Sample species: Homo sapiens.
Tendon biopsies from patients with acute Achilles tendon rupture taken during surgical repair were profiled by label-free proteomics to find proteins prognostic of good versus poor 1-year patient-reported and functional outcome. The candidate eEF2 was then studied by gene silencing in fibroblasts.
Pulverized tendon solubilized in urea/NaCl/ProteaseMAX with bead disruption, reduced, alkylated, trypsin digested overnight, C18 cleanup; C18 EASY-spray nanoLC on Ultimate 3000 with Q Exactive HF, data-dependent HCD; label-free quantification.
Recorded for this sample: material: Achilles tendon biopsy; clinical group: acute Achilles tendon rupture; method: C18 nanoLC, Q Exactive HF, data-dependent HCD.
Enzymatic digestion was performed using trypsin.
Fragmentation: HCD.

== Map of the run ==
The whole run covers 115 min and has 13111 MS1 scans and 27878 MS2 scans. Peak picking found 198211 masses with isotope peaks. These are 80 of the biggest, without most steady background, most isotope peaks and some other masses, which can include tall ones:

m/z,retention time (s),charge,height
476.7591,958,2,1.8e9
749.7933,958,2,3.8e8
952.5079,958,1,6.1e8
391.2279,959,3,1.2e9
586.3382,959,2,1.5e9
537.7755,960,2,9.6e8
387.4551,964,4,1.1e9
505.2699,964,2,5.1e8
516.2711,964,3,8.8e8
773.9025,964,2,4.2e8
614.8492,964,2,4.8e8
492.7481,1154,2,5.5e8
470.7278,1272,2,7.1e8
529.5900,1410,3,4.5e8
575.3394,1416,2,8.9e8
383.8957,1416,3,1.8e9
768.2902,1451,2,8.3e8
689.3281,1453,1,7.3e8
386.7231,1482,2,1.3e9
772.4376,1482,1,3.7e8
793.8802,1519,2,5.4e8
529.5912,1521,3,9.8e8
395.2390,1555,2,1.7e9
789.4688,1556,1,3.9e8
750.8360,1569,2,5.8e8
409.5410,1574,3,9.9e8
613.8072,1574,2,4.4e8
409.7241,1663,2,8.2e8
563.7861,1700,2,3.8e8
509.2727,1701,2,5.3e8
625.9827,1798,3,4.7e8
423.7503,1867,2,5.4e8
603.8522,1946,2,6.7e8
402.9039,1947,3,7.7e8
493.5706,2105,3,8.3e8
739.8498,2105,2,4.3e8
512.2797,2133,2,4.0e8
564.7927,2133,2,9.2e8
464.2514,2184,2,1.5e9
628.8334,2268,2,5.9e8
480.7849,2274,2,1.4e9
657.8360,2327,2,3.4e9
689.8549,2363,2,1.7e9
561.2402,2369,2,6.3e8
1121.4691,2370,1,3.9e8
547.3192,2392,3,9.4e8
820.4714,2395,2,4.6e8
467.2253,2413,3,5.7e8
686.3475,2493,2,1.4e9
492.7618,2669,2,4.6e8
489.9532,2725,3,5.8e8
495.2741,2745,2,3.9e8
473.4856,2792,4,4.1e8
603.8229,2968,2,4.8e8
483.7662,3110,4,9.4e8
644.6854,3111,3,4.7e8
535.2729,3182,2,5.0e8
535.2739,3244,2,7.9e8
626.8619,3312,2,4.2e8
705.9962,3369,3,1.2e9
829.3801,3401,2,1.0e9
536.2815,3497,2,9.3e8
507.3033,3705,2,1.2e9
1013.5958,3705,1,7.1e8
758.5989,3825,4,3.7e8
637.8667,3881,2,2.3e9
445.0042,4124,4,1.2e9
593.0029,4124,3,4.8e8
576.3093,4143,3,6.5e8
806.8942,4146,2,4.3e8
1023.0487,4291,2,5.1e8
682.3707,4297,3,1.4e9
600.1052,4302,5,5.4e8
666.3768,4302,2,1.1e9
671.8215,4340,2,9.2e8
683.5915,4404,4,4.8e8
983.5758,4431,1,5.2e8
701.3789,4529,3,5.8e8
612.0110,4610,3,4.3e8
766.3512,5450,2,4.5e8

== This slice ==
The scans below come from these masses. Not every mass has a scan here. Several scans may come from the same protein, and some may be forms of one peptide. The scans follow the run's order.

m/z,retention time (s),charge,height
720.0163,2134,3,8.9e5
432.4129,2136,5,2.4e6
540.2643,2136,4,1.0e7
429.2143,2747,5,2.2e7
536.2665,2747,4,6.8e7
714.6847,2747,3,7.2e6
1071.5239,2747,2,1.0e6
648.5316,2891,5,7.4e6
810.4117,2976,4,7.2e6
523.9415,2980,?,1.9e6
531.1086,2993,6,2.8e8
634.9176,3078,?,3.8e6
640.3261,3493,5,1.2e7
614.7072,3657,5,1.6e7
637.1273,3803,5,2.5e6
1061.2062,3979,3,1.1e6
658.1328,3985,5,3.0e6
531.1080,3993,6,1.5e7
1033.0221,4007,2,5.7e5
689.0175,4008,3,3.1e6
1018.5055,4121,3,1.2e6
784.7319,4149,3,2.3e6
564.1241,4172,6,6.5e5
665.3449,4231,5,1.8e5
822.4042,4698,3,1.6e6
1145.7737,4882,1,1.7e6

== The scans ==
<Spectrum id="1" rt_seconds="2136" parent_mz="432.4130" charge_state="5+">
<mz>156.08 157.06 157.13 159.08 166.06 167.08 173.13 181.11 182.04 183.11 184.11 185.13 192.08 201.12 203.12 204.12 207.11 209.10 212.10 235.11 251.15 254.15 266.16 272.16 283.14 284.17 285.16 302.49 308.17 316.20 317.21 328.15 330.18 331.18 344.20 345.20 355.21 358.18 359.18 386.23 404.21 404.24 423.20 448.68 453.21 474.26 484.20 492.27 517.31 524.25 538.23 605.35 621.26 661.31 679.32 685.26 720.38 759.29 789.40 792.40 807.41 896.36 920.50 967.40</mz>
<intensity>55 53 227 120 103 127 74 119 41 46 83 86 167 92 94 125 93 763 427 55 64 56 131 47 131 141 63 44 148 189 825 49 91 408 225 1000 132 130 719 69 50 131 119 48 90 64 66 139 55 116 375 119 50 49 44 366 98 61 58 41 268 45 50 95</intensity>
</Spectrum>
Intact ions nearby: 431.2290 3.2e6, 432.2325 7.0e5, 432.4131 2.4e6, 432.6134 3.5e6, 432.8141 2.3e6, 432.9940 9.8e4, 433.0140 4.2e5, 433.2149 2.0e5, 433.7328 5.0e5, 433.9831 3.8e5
Top candidate: AHVDDM[+15.9949]PNALSALSDLHAHK
Confidence in the match: secure, 98%
Runners-up: none close
From: Hemoglobin subunit alpha (HBA1, P69905) (or a close relative)
Labelled peaks: 181.11 = a2, 209.10 = b2, 212.10 = b4++, 254.15 = int ALS-H2O, 266.16 = y2-H2O, 272.16 = int ALS, 283.14 = int PNA, 284.17 = y2, 308.17 = b3, 331.18 = y9+++, 355.21 = y3, 404.21 = y7++, 423.20 = b4, 448.68 = b8++, 453.21 = int SDLH, 474.26 = y4-H2O, 484.20 = b9++, 492.27 = y4, 538.23 = b5, 605.35 = y5, 621.26 = b6-CH4SO, 685.26 = b6, 720.38 = y6, 789.40 = y7-H2O, 807.41 = y7, 896.36 = b8, 920.50 = y8, 967.40 = b9

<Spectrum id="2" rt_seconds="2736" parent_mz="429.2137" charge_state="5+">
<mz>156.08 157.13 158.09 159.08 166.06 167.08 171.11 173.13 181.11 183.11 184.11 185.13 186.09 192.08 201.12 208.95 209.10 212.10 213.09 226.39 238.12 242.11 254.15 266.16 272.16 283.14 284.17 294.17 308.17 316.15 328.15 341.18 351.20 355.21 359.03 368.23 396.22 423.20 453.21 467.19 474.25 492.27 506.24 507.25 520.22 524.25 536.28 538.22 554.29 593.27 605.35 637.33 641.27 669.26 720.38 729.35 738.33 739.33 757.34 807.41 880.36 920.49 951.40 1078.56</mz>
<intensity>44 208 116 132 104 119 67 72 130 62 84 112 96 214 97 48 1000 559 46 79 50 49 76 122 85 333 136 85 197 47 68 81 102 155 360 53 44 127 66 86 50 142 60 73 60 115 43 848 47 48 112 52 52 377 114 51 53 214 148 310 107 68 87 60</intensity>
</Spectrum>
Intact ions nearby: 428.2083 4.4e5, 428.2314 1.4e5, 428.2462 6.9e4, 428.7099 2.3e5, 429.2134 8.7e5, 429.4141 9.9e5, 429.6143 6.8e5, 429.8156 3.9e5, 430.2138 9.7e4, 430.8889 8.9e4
Against scan 1, the neutral mass is about 16.00 Da lighter. Shared peaks include scan 1's b5, y2, y3, y4, y5, y6, y7 and y8. Moved by the same mass: scan 1's b6 to 669.26, b8 to 880.36, b9 to 951.40.
Top candidate: AHVDDMPNALSALSDLHAHK
Confidence in the match: secure, 99%
Runners-up: none close
From: Hemoglobin subunit alpha (HBA1, P69905) (or a close relative)
Labelled peaks: 157.13 = int AL-CO, 158.09 = int NA-CO, 159.08 = int SA, 173.13 = int LS-CO, 181.11 = a2, 183.11 = int LS-H2O, 185.13 = int AL, 186.09 = int NA, 201.12 = int LS, 209.10 = b2, 212.10 = b4++, 254.15 = int ALS-H2O, 266.16 = y2-H2O, 272.16 = int ALS, 283.14 = int PNA, 284.17 = y2, 308.17 = b3, 316.15 = int LSD, 355.21 = y3, 396.22 = int PNAL, 423.20 = b4, 453.21 = int SDLH, 467.19 = int HVDD, 474.25 = y4-H2O, 492.27 = y4, 520.22 = b5-H2O, 538.22 = b5, 554.29 = int PNALSA, 605.35 = y5, 641.27 = a6, 669.26 = b6, 720.38 = y6, 807.41 = y7, 880.36 = b8, 920.49 = y8, 951.40 = b9, 1078.56 = y10

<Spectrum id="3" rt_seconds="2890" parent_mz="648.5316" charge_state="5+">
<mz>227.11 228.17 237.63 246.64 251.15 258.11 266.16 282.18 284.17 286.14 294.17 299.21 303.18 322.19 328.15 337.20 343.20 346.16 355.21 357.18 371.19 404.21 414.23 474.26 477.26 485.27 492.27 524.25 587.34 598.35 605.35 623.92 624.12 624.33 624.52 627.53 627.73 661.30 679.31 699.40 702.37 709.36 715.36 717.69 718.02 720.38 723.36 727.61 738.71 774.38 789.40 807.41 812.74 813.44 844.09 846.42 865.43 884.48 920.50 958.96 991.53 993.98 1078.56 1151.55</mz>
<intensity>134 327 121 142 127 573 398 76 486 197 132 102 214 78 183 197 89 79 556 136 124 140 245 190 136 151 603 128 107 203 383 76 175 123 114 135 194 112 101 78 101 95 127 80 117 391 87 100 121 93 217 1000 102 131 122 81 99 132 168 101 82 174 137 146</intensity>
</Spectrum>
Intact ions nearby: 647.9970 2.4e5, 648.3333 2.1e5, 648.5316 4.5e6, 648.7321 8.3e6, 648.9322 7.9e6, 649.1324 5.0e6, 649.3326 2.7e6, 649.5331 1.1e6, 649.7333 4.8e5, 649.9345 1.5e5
Top candidate: unidentified

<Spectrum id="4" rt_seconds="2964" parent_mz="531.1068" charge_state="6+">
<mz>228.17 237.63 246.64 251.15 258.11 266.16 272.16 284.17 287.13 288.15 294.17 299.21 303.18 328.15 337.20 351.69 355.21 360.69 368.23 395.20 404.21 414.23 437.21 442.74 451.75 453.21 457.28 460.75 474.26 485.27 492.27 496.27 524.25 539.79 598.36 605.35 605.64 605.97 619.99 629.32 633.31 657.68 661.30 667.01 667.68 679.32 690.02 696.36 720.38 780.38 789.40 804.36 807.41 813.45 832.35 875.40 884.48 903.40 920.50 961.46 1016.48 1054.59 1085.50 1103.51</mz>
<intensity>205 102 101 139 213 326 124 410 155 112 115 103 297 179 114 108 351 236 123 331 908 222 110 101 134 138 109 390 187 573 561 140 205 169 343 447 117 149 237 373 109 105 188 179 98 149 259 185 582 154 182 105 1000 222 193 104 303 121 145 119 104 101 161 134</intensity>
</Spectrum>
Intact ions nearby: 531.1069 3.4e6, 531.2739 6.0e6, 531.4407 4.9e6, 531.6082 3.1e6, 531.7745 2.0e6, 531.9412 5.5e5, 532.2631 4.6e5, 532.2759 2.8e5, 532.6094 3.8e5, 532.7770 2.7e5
Top candidate: unknown

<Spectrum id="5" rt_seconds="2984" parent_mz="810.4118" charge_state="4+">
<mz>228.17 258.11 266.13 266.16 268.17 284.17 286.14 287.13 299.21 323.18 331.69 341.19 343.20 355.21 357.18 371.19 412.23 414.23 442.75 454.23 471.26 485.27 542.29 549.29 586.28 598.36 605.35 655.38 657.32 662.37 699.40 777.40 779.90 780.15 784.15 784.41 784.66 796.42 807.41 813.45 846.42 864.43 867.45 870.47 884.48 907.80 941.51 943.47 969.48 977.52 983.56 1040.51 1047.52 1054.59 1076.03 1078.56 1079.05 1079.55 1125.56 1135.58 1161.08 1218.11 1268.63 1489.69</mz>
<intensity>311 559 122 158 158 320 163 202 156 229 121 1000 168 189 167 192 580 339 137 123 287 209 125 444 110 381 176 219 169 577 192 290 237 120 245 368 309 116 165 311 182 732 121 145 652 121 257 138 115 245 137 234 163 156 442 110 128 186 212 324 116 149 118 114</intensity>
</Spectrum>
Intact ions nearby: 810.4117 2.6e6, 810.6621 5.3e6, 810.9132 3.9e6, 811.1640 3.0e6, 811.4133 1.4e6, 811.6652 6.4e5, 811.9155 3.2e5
Top candidate: unidentified

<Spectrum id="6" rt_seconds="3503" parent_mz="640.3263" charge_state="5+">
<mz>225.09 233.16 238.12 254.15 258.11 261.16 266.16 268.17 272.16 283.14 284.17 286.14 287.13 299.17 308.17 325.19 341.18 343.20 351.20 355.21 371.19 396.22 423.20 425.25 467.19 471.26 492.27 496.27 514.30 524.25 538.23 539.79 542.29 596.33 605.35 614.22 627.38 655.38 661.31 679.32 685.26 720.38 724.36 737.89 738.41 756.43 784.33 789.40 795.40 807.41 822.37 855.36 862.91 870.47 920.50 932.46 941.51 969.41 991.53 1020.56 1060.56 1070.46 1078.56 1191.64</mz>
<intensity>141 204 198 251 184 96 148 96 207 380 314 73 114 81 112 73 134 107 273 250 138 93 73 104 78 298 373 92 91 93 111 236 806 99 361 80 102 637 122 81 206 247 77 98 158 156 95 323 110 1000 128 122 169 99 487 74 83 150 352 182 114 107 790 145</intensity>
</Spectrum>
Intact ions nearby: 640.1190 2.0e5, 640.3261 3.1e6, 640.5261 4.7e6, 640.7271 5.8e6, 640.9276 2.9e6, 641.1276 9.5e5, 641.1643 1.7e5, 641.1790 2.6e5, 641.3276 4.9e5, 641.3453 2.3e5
Compared with scan 1, this peptide measures about 1039.57 Da heavier. Recurring here: scan 1's y2, y3, y4, y5, y6, y7 and y8.
Top candidate: [+57.0215]-KVADALTNAVAHVDDM[+15.9949]PNALSALSDLHAHK
Confidence in the match: favoured, 70%
Runners-up: other - outside chance, 30%
From: Hemoglobin subunit alpha (HBA1, P69905) (or a close relative), if the peptide is right
Labelled peaks: 254.15 = int ALS-H2O, 258.11 = int ADA, 266.16 = y2-H2O, 268.17 = b2-NH3, 272.16 = int ALS, 283.14 = int PNA, 284.17 = y2, 286.14 = int VAD, 287.13 = int TNA, 299.17 = int NAL, 308.17 = int VAH, 343.20 = int ALSA, 355.21 = y3, 371.19 = int ADAL, 396.22 = int PNAL, 423.20 = int AHVD, 467.19 = int HVDD, 471.26 = b4, 492.27 = y4, 496.27 = y9++, 514.30 = a5, 539.79 = y10++, 542.29 = b5, 596.33 = y11++, 605.35 = y5, 627.38 = a6, 655.38 = b6, 720.38 = y6, 738.41 = b7-H2O, 756.43 = b7, 789.40 = b15++, 807.41 = y7, 862.91 = b16++, 870.47 = b8, 920.50 = y8, 941.51 = b9, 991.53 = y9, 1060.56 = y10-H2O, 1078.56 = y10, 1191.64 = y11

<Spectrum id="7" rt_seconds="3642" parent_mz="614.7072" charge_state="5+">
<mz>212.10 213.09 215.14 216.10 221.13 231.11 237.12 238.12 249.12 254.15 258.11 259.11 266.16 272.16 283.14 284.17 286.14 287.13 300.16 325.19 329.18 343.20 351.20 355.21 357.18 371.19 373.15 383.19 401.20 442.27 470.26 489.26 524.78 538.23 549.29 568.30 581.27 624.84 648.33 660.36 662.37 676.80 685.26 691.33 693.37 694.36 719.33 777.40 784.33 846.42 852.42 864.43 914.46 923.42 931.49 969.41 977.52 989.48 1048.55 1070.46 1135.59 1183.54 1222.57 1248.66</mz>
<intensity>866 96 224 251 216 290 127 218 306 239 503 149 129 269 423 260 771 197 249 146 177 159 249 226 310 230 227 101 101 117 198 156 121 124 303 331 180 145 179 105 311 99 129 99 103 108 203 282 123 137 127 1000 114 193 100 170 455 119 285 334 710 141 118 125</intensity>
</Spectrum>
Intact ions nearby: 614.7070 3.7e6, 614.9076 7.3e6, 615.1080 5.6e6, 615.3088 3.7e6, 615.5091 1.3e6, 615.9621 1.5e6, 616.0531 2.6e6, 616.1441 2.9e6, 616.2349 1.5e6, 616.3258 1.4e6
Top candidate: VADALTNAVAHVDDM[+15.9949]PNALSALSDLH[+57.0215]AHK
Confidence in the match: uncertain, 60%
Runners-up: VADALTNAVAHVDDMP[+15.9949]NALSALSDLH[+57.0215]AHK - outside chance, 25%; other - outside chance, 15%
From: Hemoglobin subunit alpha (HBA1, P69905) (or a close relative)
Labelled peaks, taking the likeliest candidate: 212.10 = int PN, 215.14 = int LT, 216.10 = int TN, 254.15 = int ALS-H2O, 258.11 = int ADA, 266.16 = y2-H2O, 272.16 = int ALS, 283.14 = int PNA, 284.17 = y2, 286.14 = b3, 287.13 = int TNA, 300.16 = int DAL, 329.18 = a4, 343.20 = int ALSA, 355.21 = y3, 357.18 = b4, 371.19 = int ADAL, 401.20 = int DALT, 442.27 = a5, 470.26 = b5, 489.26 = y8++, 524.78 = y9++, 549.29 = y4, 568.30 = y10++, 624.84 = y11++, 660.36 = y12++, 662.37 = y5, 777.40 = y6, 846.42 = y7-H2O, 864.43 = y7, 977.52 = y8, 1048.55 = y9, 1135.59 = y10, 1248.66 = y11

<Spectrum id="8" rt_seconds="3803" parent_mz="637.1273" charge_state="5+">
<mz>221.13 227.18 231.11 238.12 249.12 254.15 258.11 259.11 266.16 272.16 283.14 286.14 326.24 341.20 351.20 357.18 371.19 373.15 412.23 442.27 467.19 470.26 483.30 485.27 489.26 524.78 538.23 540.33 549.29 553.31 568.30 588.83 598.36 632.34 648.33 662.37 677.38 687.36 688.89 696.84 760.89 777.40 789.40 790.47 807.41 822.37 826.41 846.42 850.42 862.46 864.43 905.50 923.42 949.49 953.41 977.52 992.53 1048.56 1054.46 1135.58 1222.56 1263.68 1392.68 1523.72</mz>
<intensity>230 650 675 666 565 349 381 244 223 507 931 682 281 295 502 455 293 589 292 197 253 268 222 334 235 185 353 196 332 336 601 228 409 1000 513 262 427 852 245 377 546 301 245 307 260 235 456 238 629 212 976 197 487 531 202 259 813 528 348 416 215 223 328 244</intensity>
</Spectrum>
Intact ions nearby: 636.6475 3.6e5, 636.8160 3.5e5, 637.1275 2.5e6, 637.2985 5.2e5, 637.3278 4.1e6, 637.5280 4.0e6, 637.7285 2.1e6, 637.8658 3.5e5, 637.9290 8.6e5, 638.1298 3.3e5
Top candidate: KVADALTNAVAHVDDMPNALSALSDLHAH[+57.0215]K
Confidence in the match: outside chance, 35%
Runners-up: other - favoured, 65%
From: Hemoglobin subunit alpha (HBA1, P69905) (or a close relative), if the peptide is right
Labelled peaks: 254.15 = int ALS-H2O, 258.11 = int ADA, 272.16 = int ALS, 283.14 = int PNA, 286.14 = int VAD, 341.20 = y2, 357.18 = int VADA, 371.19 = int ADAL, 412.23 = y3, 467.19 = int HVDD, 485.27 = b5, 489.26 = y8++, 524.78 = y9++, 549.29 = y4, 568.30 = y10++, 598.36 = b6, 662.37 = y5, 760.89 = b15++, 777.40 = y6, 826.41 = b16++, 846.42 = y7-H2O, 864.43 = y7, 977.52 = y8, 1048.56 = y9, 1135.58 = y10

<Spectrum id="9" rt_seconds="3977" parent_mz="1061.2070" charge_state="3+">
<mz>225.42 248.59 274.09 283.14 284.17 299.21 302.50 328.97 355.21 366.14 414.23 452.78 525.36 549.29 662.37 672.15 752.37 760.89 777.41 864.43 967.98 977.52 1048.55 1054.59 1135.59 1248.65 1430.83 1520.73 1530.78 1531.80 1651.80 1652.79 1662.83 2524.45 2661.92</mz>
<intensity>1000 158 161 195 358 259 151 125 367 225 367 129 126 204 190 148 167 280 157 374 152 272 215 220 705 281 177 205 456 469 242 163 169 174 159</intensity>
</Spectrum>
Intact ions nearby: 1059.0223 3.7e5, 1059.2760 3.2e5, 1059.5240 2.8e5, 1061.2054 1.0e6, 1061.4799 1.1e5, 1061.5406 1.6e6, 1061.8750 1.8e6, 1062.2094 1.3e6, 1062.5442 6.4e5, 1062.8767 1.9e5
Top candidate: KVADALTNAVAHVDDMPNALSALSDLH[+57.0215]AHK
Confidence in the match: probable, 90%
Runners-up: none close
From: Hemoglobin subunit alpha (HBA1, P69905) (or a close relative)
Labelled peaks: 283.14 = int PNA, 284.17 = y2, 299.21 = b3, 355.21 = y3, 414.23 = b4, 549.29 = y4, 662.37 = y5, 752.37 = b15-NH3++, 760.89 = b15++, 777.41 = y6, 864.43 = y7, 977.52 = y8, 1048.55 = y9, 1054.59 = b11, 1135.59 = y10, 1248.65 = y11, 1530.78 = y14, 1531.80 = y14 isotope, 1651.80 = b16

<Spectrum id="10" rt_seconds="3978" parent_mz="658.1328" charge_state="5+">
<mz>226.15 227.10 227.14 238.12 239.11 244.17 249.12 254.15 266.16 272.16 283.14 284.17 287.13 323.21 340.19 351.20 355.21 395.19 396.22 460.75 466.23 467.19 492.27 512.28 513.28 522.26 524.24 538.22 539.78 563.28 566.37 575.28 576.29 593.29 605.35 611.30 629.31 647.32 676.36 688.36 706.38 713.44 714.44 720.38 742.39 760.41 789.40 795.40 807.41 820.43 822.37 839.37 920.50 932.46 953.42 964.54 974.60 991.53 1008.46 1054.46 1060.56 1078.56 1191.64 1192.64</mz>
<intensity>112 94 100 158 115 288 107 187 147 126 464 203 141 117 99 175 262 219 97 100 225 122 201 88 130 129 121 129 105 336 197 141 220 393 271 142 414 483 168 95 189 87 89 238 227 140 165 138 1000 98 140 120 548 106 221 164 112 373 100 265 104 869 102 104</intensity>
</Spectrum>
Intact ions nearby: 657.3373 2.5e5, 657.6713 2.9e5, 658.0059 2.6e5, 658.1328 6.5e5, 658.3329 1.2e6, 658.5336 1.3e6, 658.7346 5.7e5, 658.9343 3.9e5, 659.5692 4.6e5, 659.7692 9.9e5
Top candidate: K[+162.0528]VADALTNAVAHVDDMPNALSALSDLHAHK
Confidence in the match: uncertain, 40%
Runners-up: other - uncertain, 60%
From: Hemoglobin subunit alpha (HBA1, P69905) (or a close relative), if the peptide is right
Labelled peaks: 254.15 = int ALS-H2O, 266.16 = y2-H2O, 272.16 = int ALS, 283.14 = int PNA, 284.17 = y2, 287.13 = int TNA, 355.21 = y3, 396.22 = int PNAL, 460.75 = y8++, 467.19 = int HVDD, 492.27 = y4, 539.78 = y10++, 576.29 = b4, 605.35 = y5, 629.31 = b5-H2O, 647.32 = b5, 720.38 = y6, 742.39 = b6-H2O, 760.41 = b6, 789.40 = y7-H2O, 807.41 = y7, 920.50 = y8, 932.46 = b26+++, 991.53 = y9, 1060.56 = y10-H2O, 1078.56 = y10, 1191.64 = y11, 1192.64 = y11 isotope

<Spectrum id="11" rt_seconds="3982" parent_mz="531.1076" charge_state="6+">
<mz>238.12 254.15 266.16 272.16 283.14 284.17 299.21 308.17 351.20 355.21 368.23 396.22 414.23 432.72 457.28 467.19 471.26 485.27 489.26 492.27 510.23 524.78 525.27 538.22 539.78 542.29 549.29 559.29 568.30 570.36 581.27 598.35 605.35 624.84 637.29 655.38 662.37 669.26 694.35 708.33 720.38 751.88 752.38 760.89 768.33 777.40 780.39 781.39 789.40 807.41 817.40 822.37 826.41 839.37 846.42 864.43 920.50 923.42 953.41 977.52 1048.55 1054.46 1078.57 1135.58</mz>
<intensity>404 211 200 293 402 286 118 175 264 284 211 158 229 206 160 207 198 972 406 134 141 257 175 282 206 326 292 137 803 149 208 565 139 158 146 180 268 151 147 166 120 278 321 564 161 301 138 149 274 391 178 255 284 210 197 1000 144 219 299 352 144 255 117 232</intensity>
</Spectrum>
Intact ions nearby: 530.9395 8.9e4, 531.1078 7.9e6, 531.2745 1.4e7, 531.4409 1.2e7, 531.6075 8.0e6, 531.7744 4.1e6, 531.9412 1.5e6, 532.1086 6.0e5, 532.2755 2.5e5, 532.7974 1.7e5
The same neutral mass as scan 9, at another charge and at about the same time. Recurring here: scan 9's y3, y4, y5, y6, y7, y8, y9 and y10.
Top candidate: KVADALTNAVAHVDDMPNALSALSDLH[+57.0215]AHK
Confidence in the match: uncertain, 60%
Runners-up: KVADALTNAVAHVDDMPNALSALSD[+57.0215]LHAHK - outside chance, 10%; other - outside chance, 30%
From: Hemoglobin subunit alpha (HBA1, P69905) (or a close relative), if the peptide is right
Labelled peaks, taking the likeliest candidate: 254.15 = int ALS-H2O, 266.16 = y2-H2O, 272.16 = int ALS, 283.14 = int PNA, 284.17 = y2, 299.21 = b3, 308.17 = int LH[+57.0215], 355.21 = y3, 396.22 = b4-H2O, 414.23 = b4, 432.72 = y7++, 457.28 = a5, 467.19 = int HVDD, 485.27 = b5, 489.26 = y8++, 510.23 = int SDLH[+57.0215], 524.78 = y9++, 549.29 = y4, 559.29 = y10-H2O++, 568.30 = y10++, 570.36 = a6, 598.35 = b6, 624.84 = y11++, 662.37 = y5, 751.88 = b15-H2O++, 752.38 = b15-NH3++, 760.89 = b15++, 777.40 = y6, 817.40 = b16-H2O++, 826.41 = b16++, 846.42 = y7-H2O, 864.43 = y7, 977.52 = y8, 1048.55 = y9, 1135.58 = y10

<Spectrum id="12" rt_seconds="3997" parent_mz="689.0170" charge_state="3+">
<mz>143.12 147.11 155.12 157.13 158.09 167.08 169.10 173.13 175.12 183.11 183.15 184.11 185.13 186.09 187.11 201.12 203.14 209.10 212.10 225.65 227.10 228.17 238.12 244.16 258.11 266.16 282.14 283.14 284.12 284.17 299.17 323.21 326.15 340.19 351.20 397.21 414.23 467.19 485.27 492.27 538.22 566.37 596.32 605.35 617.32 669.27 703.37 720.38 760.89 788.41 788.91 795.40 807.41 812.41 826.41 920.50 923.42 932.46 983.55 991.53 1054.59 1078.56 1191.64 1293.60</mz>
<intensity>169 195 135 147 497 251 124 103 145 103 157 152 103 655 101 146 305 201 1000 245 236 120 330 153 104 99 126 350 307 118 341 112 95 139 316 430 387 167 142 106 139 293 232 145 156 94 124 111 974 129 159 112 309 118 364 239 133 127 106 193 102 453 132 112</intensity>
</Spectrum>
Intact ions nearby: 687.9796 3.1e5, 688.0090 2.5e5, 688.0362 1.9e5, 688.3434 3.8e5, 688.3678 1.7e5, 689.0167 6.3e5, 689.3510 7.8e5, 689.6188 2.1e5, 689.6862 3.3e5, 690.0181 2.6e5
Relative to scan 9, the neutral mass is about 1116.57 Da lighter. Recurring here: that scan's b4, b11 and b15++.
Top candidate: KVADALTNAVAHVDDMPNAL
Confidence in the match: secure, 99%
Runners-up: none close
From: Hemoglobin subunit alpha (HBA1, P69905) (or a close relative)
Labelled peaks: 185.13 = y2-H2O, 203.14 = y2, 228.17 = b2, 258.11 = int ADA, 283.14 = int PNA, 299.17 = y3-H2O, 397.21 = b4-NH3, 414.23 = b4, 467.19 = int HVDD, 485.27 = b5, 596.32 = b12++, 703.37 = b14++, 760.89 = b15++, 826.41 = b16++, 983.55 = b10, 1054.59 = b11, 1191.64 = b12

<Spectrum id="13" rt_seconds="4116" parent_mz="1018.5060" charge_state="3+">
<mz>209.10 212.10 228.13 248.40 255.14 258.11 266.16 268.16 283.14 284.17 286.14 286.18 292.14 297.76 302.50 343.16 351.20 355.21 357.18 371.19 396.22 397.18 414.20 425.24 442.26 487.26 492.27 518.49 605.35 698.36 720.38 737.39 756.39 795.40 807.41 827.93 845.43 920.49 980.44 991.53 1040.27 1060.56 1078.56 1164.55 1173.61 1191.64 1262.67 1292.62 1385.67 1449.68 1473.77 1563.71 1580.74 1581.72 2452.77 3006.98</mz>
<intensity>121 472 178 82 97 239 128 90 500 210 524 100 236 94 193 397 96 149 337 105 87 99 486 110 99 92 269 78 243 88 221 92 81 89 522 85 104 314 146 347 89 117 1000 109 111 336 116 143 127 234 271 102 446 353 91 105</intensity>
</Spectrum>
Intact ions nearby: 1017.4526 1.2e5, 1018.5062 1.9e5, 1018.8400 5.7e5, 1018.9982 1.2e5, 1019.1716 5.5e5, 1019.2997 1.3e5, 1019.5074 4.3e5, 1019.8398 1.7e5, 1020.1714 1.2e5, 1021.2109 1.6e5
Top candidate: [+57.0215]-VADALTNAVAHVDDMPNALSALSDLHAHK
Confidence in the match: outside chance, 35%
Runners-up: VADALTNAVAH[+57.0215]VDDMPNALSALSDLHAHK - outside chance, 25%; VADALTNAVAHVD[+57.0215]DMPNALSALSDLHAHK - outside chance, 5%; VADALTNAVAHVDD[+57.0215]MPNALSALSDLHAHK - outside chance, 5%; other - outside chance, 30%
From: Hemoglobin subunit alpha (HBA1, P69905) (or a close relative), if the peptide is right
Labelled peaks, taking the likeliest candidate: 209.10 = int AH, 212.10 = int PN, 228.13 = b2, 258.11 = int ADA, 266.16 = y2-H2O, 268.16 = int ALT-H2O, 283.14 = int PNA, 284.17 = y2, 286.18 = int ALT, 343.16 = b3, 355.21 = y3, 371.19 = int ADAL, 396.22 = int PNAL, 414.20 = b4, 487.26 = y9-H2O++, 492.27 = y4, 605.35 = y5, 720.38 = y6, 737.39 = y14++, 795.40 = b8-H2O, 807.41 = y7, 920.49 = y8, 991.53 = y9, 1060.56 = y10-H2O, 1078.56 = y10, 1173.61 = y11-H2O, 1191.64 = y11, 1262.67 = y12, 1385.67 = b27++, 1449.68 = b14, 1473.77 = y14, 1563.71 = b15-NH3, 1580.74 = b15

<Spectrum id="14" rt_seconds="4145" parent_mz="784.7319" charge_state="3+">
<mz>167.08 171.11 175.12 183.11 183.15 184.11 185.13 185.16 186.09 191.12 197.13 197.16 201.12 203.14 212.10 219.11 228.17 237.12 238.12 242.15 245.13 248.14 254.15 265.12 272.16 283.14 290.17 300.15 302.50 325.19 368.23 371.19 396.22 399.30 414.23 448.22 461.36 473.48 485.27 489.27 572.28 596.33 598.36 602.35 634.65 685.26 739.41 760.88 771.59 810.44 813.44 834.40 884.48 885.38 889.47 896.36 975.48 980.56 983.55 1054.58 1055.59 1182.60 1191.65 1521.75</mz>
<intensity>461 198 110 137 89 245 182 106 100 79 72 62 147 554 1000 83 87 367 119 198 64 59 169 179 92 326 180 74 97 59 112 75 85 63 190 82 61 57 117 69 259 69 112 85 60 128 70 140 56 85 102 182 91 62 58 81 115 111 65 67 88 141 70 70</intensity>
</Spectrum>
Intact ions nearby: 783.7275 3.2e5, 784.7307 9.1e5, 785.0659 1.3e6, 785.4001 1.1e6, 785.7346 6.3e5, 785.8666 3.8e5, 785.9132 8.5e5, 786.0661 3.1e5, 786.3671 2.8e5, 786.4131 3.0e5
Compared with scan 12, this peptide measures about 287.14 Da heavier. Shared peaks include that scan's b4, b5, b10, b11, b12, b12++, b15++ and y2.
Top candidate: KVADALTNAVAHVDDM[+15.9949]PNALSAL
Confidence in the match: probable, 95%
Runners-up: none close
From: Hemoglobin subunit alpha (HBA1, P69905) (or a close relative)
Labelled peaks: 185.13 = y2-H2O, 203.14 = y2, 228.17 = b2, 242.15 = int AVA, 272.16 = y3-H2O, 283.14 = int PNA, 290.17 = y3, 300.15 = int DAL, 371.19 = int ADAL, 396.22 = b4-H2O, 414.23 = b4, 485.27 = b5, 596.33 = b12++, 598.36 = b6, 760.88 = b15++, 813.44 = b8, 834.40 = b16++, 884.48 = b9, 975.48 = b19++, 983.55 = b10, 1054.58 = b11, 1055.59 = b11 isotope, 1191.65 = b12, 1521.75 = y15-H2O

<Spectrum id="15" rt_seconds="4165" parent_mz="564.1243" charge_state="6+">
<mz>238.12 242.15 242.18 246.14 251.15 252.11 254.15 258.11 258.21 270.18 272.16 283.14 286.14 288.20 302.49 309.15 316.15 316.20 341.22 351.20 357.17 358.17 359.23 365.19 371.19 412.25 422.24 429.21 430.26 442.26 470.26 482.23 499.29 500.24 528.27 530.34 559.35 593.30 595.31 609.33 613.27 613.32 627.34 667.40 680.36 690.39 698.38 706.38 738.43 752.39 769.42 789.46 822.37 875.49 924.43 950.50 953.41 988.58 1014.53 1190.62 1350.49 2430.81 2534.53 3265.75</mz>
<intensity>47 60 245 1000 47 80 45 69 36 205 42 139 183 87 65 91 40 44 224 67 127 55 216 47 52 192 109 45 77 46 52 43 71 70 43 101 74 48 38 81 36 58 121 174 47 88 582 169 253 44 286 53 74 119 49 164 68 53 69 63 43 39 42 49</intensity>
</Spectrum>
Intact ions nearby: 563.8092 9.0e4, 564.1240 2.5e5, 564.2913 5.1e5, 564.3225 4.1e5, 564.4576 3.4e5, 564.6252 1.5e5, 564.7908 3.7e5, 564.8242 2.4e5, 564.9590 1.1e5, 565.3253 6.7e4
Top candidate: VADALTNAVAHVDDMPNALSALSDLHAHK[+114.0317]LR
Confidence in the match: uncertain, 40%
Runners-up: other - uncertain, 60%
From: Hemoglobin subunit alpha (HBA1, P69905) (or a close relative), if the peptide is right
Labelled peaks: 286.14 = b3, 288.20 = y2, 357.17 = b4, 442.26 = a5, 470.26 = b5, 530.34 = y3, 667.40 = y4, 738.43 = y5, 875.49 = y6, 988.58 = y7, 1190.62 = y9

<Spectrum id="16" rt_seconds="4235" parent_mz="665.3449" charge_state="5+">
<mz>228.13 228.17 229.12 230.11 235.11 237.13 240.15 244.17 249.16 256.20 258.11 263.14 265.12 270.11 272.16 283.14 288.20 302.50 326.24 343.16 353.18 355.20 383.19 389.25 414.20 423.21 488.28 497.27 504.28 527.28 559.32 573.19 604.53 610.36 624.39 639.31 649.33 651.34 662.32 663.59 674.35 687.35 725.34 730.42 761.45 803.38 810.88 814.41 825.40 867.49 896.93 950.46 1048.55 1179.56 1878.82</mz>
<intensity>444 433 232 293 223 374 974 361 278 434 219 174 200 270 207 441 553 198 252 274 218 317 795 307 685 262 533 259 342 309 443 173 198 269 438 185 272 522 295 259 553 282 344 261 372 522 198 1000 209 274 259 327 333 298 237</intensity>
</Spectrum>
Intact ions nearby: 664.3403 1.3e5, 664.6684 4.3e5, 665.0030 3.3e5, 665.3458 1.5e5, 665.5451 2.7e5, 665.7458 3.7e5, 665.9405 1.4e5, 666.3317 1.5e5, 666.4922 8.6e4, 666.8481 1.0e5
Top candidate: [+57.0215]-VADALTNAVAHVDDMPNALSALSDLHAHKLR
Confidence in the match: outside chance, 35%
Runners-up: other - favoured, 65%
From: Hemoglobin subunit alpha (HBA1, P69905) (or a close relative), if the peptide is right
Labelled peaks: 228.13 = b2, 288.20 = y2, 343.16 = b3, 414.20 = b4, 527.28 = b5, 624.39 = y5, 761.45 = y6

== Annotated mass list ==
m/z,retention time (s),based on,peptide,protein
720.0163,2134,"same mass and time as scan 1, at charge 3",AHVDDM[+15.9949]PNALSALSDLHAHK,HBA1 (or a close relative)
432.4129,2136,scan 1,AHVDDM[+15.9949]PNALSALSDLHAHK,HBA1 (or a close relative)
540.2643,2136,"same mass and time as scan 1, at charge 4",AHVDDM[+15.9949]PNALSALSDLHAHK,HBA1 (or a close relative)
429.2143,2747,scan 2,AHVDDMPNALSALSDLHAHK,HBA1 (or a close relative)
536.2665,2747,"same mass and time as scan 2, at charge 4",AHVDDMPNALSALSDLHAHK,HBA1 (or a close relative)
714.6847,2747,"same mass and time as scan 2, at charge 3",AHVDDMPNALSALSDLHAHK,HBA1 (or a close relative)
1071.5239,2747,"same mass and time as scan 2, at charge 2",AHVDDMPNALSALSDLHAHK,HBA1 (or a close relative)
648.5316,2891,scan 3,unassigned,-
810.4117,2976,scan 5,unassigned,-
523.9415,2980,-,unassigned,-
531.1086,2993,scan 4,unassigned,-
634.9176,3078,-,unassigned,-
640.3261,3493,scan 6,[+57.0215]-KVADALTNAVAHVDDM[+15.9949]PNALSALSDLHAHK (uncertain),"HBA1 (or a close relative), if the peptide is right"
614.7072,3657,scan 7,VADALTNAVAHVDDM[+15.9949]PNALSALSDLH[+57.0215]AHK (site uncertain),HBA1 (or a close relative)
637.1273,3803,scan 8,KVADALTNAVAHVDDMPNALSALSDLHAH[+57.0215]K (only a guess),"HBA1 (or a close relative), if the peptide is right"
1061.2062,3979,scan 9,KVADALTNAVAHVDDMPNALSALSDLH[+57.0215]AHK,HBA1 (or a close relative)
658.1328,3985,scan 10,K[+162.0528]VADALTNAVAHVDDMPNALSALSDLHAHK (only a guess),"HBA1 (or a close relative), if the peptide is right"
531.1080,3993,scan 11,KVADALTNAVAHVDDMPNALSALSDLH[+57.0215]AHK (uncertain),"HBA1 (or a close relative), if the peptide is right"
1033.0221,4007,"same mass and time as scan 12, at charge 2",KVADALTNAVAHVDDMPNAL,HBA1 (or a close relative)
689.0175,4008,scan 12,KVADALTNAVAHVDDMPNAL,HBA1 (or a close relative)
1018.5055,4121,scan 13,[+57.0215]-VADALTNAVAHVDDMPNALSALSDLHAHK (only a guess),"HBA1 (or a close relative), if the peptide is right"
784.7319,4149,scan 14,KVADALTNAVAHVDDM[+15.9949]PNALSAL,HBA1 (or a close relative)
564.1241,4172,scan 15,VADALTNAVAHVDDMPNALSALSDLHAHK[+114.0317]LR (only a guess),"HBA1 (or a close relative), if the peptide is right"
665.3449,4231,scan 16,[+57.0215]-VADALTNAVAHVDDMPNALSALSDLHAHKLR (only a guess),"HBA1 (or a close relative), if the peptide is right"
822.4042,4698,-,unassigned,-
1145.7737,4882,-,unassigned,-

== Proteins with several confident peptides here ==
- Scans 1, 2, 7, 9, 12 and 14: 5 peptides of Hemoglobin subunit alpha (HBA1, P69905). These scans cover residues 62-91 of its 142 residues. Scans 6, 8, 10, 11, 13, 15 and 16 may belong here too.